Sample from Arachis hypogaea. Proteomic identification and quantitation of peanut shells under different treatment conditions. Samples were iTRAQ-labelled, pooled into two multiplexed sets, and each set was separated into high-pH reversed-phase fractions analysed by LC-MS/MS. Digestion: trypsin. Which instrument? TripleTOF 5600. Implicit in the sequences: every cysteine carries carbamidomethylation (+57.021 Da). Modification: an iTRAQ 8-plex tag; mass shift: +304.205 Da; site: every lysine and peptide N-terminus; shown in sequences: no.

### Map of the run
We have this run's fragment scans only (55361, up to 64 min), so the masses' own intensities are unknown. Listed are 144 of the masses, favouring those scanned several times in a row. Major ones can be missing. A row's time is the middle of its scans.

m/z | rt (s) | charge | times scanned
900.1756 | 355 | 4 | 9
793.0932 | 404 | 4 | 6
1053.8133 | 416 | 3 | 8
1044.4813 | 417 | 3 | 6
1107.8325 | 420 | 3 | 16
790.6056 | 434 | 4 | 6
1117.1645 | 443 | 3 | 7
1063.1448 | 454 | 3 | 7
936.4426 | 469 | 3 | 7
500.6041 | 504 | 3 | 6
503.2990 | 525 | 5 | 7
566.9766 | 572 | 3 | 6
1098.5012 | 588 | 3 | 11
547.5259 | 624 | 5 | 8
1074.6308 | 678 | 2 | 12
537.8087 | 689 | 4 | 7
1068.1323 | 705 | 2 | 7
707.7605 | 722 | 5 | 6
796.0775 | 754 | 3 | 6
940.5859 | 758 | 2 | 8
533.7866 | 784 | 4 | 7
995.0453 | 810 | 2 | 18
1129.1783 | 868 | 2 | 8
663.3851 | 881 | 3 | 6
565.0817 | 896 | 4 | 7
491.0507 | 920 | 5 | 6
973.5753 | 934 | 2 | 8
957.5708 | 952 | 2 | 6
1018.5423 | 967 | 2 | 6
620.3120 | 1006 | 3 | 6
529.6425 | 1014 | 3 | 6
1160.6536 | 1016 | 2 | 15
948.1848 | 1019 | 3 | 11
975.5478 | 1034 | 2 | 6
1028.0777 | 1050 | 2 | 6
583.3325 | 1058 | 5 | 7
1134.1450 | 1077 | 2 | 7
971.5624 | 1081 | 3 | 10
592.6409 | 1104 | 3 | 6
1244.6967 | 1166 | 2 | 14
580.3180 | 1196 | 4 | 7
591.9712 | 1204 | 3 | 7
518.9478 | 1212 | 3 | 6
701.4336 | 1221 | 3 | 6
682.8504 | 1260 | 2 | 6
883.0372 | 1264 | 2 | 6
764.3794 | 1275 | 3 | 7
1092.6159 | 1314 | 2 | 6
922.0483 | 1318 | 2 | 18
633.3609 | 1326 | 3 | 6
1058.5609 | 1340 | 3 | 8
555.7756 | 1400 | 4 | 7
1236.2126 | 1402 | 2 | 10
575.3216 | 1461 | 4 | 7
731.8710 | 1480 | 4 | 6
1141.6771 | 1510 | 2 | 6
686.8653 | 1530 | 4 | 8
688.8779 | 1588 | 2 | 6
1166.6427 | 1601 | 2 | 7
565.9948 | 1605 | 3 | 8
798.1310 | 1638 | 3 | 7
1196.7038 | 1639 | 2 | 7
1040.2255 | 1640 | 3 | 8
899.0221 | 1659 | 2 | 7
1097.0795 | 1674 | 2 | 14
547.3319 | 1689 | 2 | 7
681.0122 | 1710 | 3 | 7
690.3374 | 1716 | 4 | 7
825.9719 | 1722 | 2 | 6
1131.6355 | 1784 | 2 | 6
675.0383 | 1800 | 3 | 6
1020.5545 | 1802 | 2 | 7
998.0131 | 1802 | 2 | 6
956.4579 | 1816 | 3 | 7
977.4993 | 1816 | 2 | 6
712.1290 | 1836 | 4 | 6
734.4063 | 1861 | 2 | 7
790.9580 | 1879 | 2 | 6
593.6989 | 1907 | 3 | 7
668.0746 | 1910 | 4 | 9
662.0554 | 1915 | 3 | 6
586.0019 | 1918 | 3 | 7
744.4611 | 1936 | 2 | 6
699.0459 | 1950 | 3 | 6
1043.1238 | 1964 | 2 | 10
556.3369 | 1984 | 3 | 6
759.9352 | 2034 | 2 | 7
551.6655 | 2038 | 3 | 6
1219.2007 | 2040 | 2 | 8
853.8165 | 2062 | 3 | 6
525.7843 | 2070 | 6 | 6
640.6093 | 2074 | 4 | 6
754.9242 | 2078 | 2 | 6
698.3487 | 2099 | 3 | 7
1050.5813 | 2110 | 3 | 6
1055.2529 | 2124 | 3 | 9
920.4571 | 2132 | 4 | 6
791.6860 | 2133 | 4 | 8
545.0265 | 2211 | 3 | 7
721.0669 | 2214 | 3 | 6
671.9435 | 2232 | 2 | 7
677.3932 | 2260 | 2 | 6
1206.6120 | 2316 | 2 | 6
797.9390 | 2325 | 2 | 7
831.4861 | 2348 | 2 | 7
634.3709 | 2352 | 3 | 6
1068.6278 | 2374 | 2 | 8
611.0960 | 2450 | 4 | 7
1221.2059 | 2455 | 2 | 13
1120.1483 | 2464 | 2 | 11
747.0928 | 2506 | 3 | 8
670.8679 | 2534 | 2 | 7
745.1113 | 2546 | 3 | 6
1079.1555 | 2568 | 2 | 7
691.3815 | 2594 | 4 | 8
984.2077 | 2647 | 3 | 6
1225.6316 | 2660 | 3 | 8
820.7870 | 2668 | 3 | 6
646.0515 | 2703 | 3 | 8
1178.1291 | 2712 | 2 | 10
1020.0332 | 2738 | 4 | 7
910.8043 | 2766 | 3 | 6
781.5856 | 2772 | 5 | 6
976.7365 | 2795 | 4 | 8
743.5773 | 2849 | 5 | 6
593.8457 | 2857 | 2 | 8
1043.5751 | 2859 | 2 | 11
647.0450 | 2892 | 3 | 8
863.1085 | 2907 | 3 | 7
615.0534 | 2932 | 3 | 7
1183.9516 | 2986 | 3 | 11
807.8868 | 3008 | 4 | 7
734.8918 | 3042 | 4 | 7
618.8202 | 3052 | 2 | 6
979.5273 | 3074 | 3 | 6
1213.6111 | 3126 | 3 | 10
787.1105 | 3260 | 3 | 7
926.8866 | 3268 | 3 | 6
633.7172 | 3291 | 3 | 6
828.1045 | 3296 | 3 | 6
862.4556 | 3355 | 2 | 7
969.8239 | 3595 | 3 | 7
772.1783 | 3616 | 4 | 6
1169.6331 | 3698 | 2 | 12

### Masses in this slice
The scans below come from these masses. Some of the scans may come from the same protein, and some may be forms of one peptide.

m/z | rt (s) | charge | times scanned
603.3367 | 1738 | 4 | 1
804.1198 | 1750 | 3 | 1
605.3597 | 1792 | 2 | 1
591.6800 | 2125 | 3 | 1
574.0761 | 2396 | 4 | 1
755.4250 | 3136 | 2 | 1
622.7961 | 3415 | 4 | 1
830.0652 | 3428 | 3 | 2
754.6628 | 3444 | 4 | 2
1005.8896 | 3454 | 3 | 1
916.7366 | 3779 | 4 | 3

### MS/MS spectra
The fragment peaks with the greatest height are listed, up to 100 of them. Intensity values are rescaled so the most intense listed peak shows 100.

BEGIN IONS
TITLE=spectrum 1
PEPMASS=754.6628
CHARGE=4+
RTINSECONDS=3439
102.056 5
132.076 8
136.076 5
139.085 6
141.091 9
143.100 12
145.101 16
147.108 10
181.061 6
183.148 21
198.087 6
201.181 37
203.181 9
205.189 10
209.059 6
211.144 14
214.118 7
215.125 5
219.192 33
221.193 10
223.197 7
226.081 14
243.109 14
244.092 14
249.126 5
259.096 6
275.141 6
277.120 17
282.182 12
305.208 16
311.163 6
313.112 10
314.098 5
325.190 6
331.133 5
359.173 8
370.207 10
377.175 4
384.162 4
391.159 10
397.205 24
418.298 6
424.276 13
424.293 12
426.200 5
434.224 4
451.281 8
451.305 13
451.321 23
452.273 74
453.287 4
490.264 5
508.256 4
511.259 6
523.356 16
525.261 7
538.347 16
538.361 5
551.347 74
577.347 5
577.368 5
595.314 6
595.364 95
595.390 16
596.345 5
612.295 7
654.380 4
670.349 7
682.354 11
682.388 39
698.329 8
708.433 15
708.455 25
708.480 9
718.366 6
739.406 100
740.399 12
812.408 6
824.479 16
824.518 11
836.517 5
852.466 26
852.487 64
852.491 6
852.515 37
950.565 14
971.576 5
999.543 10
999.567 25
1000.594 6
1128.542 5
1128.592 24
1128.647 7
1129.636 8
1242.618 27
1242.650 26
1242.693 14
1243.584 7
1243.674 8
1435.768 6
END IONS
Peptide call: FVMGLFENPLADQSLVNQLGSK [almost certain]
Annotation:
mz,ion
282.182,internal-PLA
391.159,internal-FEN
397.205,internal-PLAD
424.293,a1+
451.321,y1+
452.273,b1+
523.356,a2+
525.261,internal-PLADQ
538.347,y2+
551.347,b2+
577.368,y3-H2O+
595.364,y3+
612.295,internal-PLADQS
682.388,b3+
708.455,y4+
739.406,b4+
836.517,y5+
852.491,b5+
950.565,y6+
999.567,b6+
1128.592,b7+
1242.650,b8+
1435.768,b10-NH3+

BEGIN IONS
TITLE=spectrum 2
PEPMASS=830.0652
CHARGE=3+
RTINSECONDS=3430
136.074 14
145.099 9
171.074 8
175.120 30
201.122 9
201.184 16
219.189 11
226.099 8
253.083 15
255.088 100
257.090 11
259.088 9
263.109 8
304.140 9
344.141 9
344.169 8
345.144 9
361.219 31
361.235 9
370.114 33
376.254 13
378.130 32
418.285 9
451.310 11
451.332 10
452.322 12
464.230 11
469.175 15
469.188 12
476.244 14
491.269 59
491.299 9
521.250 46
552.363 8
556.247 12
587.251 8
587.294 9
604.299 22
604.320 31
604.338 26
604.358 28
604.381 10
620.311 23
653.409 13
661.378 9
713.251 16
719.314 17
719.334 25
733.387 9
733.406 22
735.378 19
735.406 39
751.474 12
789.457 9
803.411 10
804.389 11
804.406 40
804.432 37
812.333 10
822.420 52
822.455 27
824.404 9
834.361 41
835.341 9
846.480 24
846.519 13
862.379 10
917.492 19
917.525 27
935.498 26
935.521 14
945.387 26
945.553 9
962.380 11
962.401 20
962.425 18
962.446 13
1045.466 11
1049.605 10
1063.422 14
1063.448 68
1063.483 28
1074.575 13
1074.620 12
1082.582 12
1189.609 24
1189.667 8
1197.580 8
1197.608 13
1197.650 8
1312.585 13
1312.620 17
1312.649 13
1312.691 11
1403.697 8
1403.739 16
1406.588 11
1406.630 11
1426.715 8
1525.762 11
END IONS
Peptide call: ADIMSIFDDLTQDDQDSVR [almost certain]
Annotation:
mz,ion
175.120,y1+
361.219,y3+
376.254,b1+
378.130,internal-FDD
476.244,y4+
491.269,b2+
604.299,y5+
604.358,b3+
719.334,y6+
735.406,b4+
804.432,b5-H2O+
822.420,b5+
824.404,parent-NH3+++
834.361,y7+
917.492,b6-H2O+
935.521,b6+
945.387,y8-NH3+
962.425,y8+
1045.466,y9-H2O+
1063.448,y9+
1082.582,b7+
1197.608,b8+
1312.649,b9+
1406.588,y12+

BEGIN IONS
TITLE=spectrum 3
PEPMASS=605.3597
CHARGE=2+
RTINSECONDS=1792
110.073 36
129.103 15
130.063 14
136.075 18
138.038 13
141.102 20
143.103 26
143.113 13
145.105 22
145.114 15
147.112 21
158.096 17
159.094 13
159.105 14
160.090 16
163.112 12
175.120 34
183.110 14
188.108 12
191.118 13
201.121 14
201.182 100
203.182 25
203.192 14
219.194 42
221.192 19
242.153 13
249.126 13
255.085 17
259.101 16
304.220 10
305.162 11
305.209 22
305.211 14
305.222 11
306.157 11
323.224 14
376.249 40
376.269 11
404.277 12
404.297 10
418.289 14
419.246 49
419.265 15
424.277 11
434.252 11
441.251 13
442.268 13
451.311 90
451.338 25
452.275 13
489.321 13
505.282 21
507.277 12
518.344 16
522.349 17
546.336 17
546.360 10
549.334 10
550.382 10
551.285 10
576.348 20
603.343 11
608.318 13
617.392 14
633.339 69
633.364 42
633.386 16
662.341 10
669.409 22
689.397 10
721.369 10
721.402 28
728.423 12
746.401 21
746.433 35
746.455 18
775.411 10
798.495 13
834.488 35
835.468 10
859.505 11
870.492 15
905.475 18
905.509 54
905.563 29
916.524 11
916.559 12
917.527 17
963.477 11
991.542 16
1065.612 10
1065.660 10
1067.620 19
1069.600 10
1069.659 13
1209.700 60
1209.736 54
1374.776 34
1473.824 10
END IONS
Peptide call: ALGALSAFR [more likely than not]
Annotation:
mz,ion
175.120,y1+
305.162,y2-NH3+
305.211,tag ion
376.249,b1+
546.360,b3+
617.392,b4+
721.402,y7+
834.488,y8+
1209.736,parent+

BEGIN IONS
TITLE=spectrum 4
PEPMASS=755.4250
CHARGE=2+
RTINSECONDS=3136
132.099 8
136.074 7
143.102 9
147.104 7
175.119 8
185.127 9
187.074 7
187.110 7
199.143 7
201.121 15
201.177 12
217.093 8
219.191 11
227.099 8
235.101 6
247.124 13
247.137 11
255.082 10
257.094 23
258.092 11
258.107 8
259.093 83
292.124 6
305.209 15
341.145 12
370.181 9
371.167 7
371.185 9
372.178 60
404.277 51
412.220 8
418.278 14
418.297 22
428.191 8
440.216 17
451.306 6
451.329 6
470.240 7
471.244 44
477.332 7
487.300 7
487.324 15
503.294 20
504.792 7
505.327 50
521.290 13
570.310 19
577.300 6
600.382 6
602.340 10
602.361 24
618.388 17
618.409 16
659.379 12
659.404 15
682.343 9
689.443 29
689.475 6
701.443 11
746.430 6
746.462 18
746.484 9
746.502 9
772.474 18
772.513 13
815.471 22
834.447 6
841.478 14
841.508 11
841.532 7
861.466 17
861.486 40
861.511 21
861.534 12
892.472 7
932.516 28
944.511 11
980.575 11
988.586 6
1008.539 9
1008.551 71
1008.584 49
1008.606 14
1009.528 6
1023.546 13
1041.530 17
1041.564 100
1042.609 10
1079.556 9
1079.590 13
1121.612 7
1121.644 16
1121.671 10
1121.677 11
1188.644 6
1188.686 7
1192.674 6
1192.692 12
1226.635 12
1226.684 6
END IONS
Peptide call: VTLAGN(deam)FLAADI [almost certain]
Annotation:
mz,ion
132.099,y1+
247.124,y2+
258.107,internal-AAD
305.209,tag ion
371.185,y4-H2O+
404.277,b1+
477.332,a2+
487.324,b2-H2O+
505.327,b2+
618.409,b3+
689.443,b4+
746.430,parent-H2O++
746.462,b5+
861.486,b6+
1008.551,b7+
1121.644,b8+
1192.692,b9+

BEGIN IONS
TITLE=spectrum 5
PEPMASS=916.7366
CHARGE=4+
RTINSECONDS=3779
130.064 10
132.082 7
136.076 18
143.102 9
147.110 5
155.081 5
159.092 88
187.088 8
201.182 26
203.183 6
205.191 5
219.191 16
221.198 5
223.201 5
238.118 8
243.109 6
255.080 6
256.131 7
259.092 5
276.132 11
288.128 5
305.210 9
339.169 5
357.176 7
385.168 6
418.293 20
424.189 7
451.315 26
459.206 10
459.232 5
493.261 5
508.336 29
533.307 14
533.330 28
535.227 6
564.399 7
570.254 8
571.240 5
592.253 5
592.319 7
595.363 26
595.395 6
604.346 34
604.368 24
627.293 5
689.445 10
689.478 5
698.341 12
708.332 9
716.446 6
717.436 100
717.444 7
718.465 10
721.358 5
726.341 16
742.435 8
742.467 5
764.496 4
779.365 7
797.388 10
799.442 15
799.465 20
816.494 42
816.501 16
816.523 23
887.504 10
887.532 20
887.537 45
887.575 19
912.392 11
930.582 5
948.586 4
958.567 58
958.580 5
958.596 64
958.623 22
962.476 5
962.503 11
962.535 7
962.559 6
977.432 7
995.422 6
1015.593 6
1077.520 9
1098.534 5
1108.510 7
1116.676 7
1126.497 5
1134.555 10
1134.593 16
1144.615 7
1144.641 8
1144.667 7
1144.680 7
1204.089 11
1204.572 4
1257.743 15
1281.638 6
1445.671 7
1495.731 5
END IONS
Peptide call: IDALVAAWLPGTEGQGVADTLFGDYGFSGK [almost certain]
Annotation:
mz,ion
136.076,imm. Y
159.092,imm. W
243.109,internal-GQG
305.210,tag ion
385.168,internal-PGTE
418.293,b1+
451.315,y1+
508.336,y2+
533.330,b2+
595.363,y3+
604.368,b3+
689.445,a4+
717.444,b4+
742.435,y4+
797.388,y12-NH3++
799.465,y5+
816.523,b5+
887.537,b6+
958.580,b7+
962.535,y6+
1134.555,y8+
1144.667,b8+
1204.089,y21++
1257.743,b9+
1281.638,y9+

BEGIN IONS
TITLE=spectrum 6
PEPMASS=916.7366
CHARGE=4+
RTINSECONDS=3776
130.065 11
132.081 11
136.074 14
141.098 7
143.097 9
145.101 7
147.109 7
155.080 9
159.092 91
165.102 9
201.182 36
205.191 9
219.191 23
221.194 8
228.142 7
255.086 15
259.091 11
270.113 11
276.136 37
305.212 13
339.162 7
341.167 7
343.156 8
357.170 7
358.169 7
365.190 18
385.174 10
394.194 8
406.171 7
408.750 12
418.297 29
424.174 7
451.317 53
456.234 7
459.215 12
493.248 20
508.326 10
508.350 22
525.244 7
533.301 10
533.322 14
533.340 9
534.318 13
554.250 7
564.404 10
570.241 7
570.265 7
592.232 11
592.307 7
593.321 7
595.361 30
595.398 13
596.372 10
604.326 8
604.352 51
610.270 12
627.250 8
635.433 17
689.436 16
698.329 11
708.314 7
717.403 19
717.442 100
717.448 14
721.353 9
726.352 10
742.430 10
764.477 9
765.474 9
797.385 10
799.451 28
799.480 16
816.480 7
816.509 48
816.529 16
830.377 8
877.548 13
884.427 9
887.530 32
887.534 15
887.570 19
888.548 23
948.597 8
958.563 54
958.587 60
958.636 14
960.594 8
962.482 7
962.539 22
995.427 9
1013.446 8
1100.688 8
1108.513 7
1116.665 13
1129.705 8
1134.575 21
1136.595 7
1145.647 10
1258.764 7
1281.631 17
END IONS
The same precursor as scan 5 and at about the same time. The peaks in common include scan 5's b7+, y1+, y3+, y4+, y5+, y6+, y8+ and y9+.
Peptide call: IDALVAAWLPGTEGQGVADTLFGDYGFSGK [almost certain]
Annotation:
mz,ion
136.074,imm. Y
159.092,imm. W
305.212,tag ion
418.297,b1+
451.317,y1+
508.350,y2+
533.322,b2+
595.361,y3+
604.352,b3+
717.442,b4+
742.430,y4+
797.385,y12-NH3++
799.451,y5+
816.509,b5+
887.534,b6+
958.587,b7+
962.539,y6+
1134.575,y8+
1281.631,y9+

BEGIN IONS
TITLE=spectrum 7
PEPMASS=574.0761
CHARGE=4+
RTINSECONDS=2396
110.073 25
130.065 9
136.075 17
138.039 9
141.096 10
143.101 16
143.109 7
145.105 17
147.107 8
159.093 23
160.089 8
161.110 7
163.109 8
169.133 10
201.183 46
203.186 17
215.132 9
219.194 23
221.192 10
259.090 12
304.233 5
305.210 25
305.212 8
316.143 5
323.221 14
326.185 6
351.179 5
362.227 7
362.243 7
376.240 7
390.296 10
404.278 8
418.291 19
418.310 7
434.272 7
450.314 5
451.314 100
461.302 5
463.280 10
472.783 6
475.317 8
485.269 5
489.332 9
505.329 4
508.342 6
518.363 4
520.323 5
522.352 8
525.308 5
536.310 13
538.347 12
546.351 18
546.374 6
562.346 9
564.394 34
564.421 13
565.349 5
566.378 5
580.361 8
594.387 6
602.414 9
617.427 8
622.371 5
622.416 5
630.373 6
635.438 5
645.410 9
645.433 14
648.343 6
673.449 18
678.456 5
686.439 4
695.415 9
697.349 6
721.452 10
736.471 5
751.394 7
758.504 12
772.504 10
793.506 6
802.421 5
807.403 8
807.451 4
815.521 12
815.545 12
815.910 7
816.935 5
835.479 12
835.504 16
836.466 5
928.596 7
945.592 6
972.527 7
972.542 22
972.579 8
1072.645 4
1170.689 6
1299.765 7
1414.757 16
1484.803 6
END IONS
Peptide call: LGFVNHVVEDSEVLK [almost certain]
Annotation:
mz,ion
110.073,imm. H
305.210,tag ion
390.296,a1+
418.291,b1+
451.314,y1+
475.317,b2+
536.310,b7++
564.394,y2+
594.387,a3+
622.371,b3+
721.452,b4+
751.394,b11++
807.403,b12-NH3++
815.910,b12++
835.504,b5+
836.466,y12++
972.542,b6+
1170.689,b8+
1414.757,b10+

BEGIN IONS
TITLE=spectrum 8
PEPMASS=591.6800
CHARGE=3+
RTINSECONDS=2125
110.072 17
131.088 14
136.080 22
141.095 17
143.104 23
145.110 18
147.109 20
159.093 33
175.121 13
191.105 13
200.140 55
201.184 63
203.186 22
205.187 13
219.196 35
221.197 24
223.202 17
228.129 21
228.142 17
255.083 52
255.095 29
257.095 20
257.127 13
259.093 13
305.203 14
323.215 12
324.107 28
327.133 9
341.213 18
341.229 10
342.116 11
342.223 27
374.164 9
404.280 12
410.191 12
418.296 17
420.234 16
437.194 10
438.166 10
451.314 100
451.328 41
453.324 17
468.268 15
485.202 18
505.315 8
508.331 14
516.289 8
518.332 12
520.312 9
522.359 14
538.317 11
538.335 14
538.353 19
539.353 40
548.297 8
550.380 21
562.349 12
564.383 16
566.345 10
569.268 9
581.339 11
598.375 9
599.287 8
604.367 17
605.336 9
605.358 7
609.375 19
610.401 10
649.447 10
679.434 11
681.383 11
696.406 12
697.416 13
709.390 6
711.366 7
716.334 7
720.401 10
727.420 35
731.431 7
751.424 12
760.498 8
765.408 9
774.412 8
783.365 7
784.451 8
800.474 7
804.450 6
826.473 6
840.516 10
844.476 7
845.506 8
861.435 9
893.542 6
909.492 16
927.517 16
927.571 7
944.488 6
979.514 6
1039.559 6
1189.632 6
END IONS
Peptide call: not identified

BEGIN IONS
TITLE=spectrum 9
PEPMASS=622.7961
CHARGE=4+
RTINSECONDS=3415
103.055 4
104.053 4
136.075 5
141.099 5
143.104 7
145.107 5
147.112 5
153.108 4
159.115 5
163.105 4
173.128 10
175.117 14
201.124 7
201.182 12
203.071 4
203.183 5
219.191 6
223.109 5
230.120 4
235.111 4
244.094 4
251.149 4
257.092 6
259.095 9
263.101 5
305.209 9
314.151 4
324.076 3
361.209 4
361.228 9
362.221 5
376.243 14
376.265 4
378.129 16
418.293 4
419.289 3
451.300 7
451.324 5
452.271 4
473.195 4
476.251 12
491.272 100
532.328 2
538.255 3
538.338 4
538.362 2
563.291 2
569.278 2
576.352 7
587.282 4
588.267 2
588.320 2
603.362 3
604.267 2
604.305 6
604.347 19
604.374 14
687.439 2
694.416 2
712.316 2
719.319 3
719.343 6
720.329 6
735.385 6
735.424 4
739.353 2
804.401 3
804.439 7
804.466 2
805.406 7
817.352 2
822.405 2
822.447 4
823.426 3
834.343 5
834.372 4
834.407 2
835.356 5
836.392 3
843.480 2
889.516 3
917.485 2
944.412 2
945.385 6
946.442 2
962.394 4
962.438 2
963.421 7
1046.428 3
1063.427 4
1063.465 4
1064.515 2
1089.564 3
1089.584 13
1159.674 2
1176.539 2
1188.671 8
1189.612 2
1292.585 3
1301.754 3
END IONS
The same neutral mass as scan 2, in a different charge state and at about the same time. The peaks in common include scan 2's b2+, y1+, y4+, y5+, y6+, y7+ and y9+.
Peptide call: ADIMSIFDDLTQDDQDSVR [almost certain]
Annotation:
mz,ion
104.053,imm. M
175.117,y1+
376.243,b1+
378.129,internal-FDD
473.195,y8-NH3++
476.251,y4+
491.272,b2+
587.282,y5-NH3+
604.305,y5+
719.343,y6+
822.447,b5+
834.372,y7+
944.412,y8-H2O+
945.385,y8-NH3+
1046.428,y9-NH3+
1063.465,y9+
1176.539,y10+

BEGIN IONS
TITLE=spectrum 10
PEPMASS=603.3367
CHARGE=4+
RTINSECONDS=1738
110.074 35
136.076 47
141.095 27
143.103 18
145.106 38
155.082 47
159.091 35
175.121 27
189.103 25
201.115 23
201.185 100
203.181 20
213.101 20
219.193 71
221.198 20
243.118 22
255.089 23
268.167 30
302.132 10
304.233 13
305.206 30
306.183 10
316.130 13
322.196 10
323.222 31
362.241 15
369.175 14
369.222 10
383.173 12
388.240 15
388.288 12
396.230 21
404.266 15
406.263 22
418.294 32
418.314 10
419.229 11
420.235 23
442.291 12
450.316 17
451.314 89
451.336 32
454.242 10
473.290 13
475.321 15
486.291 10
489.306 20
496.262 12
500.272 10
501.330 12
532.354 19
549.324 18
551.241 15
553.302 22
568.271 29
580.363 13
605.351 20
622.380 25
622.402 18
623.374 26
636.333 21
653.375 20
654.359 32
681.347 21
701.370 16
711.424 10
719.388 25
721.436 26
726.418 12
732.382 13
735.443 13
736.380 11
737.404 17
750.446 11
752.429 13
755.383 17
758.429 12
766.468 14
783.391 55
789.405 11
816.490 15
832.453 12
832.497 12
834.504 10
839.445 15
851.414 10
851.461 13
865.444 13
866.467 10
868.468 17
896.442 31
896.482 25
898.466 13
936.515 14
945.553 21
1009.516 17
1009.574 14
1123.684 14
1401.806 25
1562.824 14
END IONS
Peptide call: TM(ox)TEIIPGLQGDIVGNK [highly likely]
Annotation:
mz,ion
406.263,b1+
451.314,y1+
553.302,b2+
605.351,y3-NH3+
622.380,y3+
636.333,b3-H2O+
654.359,b3+
719.388,b4-CH4SO+
783.391,b4+
896.482,b5+
1009.574,b6+
1401.806,y11+

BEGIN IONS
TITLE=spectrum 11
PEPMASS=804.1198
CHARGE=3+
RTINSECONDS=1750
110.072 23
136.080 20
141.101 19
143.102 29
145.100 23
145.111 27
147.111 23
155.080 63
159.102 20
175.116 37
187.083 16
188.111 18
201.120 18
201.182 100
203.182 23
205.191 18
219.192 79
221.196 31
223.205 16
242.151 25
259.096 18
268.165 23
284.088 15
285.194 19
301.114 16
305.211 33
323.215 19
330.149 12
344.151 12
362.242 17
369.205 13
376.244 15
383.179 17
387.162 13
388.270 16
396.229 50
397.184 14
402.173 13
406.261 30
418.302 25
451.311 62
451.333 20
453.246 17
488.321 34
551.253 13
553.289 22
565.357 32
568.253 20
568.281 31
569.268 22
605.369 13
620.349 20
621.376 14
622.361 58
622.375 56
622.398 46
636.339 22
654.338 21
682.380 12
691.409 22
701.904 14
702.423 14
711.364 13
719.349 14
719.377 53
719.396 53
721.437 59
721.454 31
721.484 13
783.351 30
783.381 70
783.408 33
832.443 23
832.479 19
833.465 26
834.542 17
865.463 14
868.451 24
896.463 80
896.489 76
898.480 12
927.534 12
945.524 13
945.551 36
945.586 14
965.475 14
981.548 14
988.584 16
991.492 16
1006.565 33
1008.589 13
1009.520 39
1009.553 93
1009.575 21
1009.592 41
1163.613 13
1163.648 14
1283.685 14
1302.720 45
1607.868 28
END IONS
Same neutral mass as scan 10, at another charge and at about the same time. Recurring here: scan 10's b1+, b2+, b4+, b5+, b6+, y1+ and y3+.
Peptide call: TM(ox)TEIIPGLQGDIVGNK [almost certain]
Annotation:
mz,ion
268.165,internal-IPG
301.114,internal-QGD
305.211,tag ion
406.261,b1+
451.311,y1+
553.289,b2+
565.357,y2+
622.375,y3+
636.339,b3-H2O+
654.338,b3+
719.377,b4-CH4SO+
721.454,y4+
783.381,b4+
834.542,y5+
896.463,b5+
945.551,b6-CH4SO+
981.548,a6+
988.584,y7-H2O+
1006.565,y7+
1009.553,b6+
1163.613,b8+

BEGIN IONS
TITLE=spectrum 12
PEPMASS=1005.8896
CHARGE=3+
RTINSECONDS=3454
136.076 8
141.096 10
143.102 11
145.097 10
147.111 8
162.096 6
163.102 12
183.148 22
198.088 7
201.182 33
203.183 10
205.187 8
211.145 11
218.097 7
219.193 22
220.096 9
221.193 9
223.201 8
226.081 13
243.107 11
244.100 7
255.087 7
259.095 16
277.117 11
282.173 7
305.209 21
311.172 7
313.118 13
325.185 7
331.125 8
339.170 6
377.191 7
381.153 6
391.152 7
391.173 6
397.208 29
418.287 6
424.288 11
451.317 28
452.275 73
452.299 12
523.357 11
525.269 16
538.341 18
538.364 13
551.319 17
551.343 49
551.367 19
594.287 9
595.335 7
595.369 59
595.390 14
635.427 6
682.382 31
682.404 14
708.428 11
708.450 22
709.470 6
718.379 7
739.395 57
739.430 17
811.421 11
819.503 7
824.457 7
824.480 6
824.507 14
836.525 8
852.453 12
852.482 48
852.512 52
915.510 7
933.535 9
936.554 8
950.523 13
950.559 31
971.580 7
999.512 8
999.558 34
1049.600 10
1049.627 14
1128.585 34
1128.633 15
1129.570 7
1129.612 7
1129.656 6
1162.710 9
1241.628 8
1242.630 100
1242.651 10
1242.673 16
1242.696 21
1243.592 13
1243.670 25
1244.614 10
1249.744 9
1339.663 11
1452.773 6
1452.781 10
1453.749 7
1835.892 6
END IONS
Same neutral mass as scan 1, in a different charge state and at about the same time. Recurring here: that scan's b7+, b8+, y1+, y2+, y3+, y4+, y5+ and y6+.
Peptide call: FVMGLFENPLADQSLVNQLGSK [almost certain]
Annotation:
mz,ion
305.209,tag ion
325.185,internal-NPL
331.125,internal-DQS
397.208,internal-PLAD
424.288,a1+
451.317,y1+
452.275,b1+
523.357,a2+
538.341,y2+
551.343,b2+
595.369,y3+
682.382,b3+
708.450,y4+
739.395,b4+
819.503,y5-NH3+
836.525,y5+
852.482,b5+
933.535,y6-NH3+
950.559,y6+
999.558,b6+
1049.627,y7+
1128.585,b7+
1162.710,y8+
1242.651,b8+
1249.744,y9+
1452.781,b10+
1835.892,b14-H2O+

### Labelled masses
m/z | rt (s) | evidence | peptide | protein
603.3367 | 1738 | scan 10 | TM(ox)TEIIPGLQGDIVGNK | beta-glucosidase (A0A444YE88)
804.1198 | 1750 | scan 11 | TM(ox)TEIIPGLQGDIVGNK | beta-glucosidase (A0A444YE88)
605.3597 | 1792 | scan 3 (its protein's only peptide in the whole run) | ALGALSAFR (uncertain) | MHD domain-containing protein (A0A445AV21), if the peptide is right (rests on one peptide)
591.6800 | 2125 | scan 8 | unknown | -
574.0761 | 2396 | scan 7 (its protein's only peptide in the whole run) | LGFVNHVVEDSEVLK | Enoyl-CoA hydratase (A0A445AWI9) (rests on one peptide)
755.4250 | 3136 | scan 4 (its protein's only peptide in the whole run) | VTLAGN(deam)FLAADI | Anamorsin homolog (A0A445E3L1) (rests on one peptide)
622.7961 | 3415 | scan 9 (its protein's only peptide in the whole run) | ADIMSIFDDLTQDDQDSVR | Serine/threonine-protein phosphatase 2A 65 kDa regulatory subunit A beta isoform (A0A444XUZ9) (rests on one peptide)
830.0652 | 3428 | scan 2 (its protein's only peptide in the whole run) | ADIMSIFDDLTQDDQDSVR | Serine/threonine-protein phosphatase 2A 65 kDa regulatory subunit A beta isoform (A0A444XUZ9) (rests on one peptide)
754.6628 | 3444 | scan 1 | FVMGLFENPLADQSLVNQLGSK | beta-glucosidase (A0A444YE88)
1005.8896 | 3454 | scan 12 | FVMGLFENPLADQSLVNQLGSK | beta-glucosidase (A0A444YE88)
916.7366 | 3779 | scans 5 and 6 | IDALVAAWLPGTEGQGVADTLFGDYGFSGK | beta-glucosidase (A0A444YE88)

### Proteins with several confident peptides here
- Scans 1, 5, 6, 10, 11 and 12: 3 peptides of beta-glucosidase (Ahy_B07g088346, A0A444YE88). These scans cover residues 198-214, 380-401 and 563-592 of its 630 residues.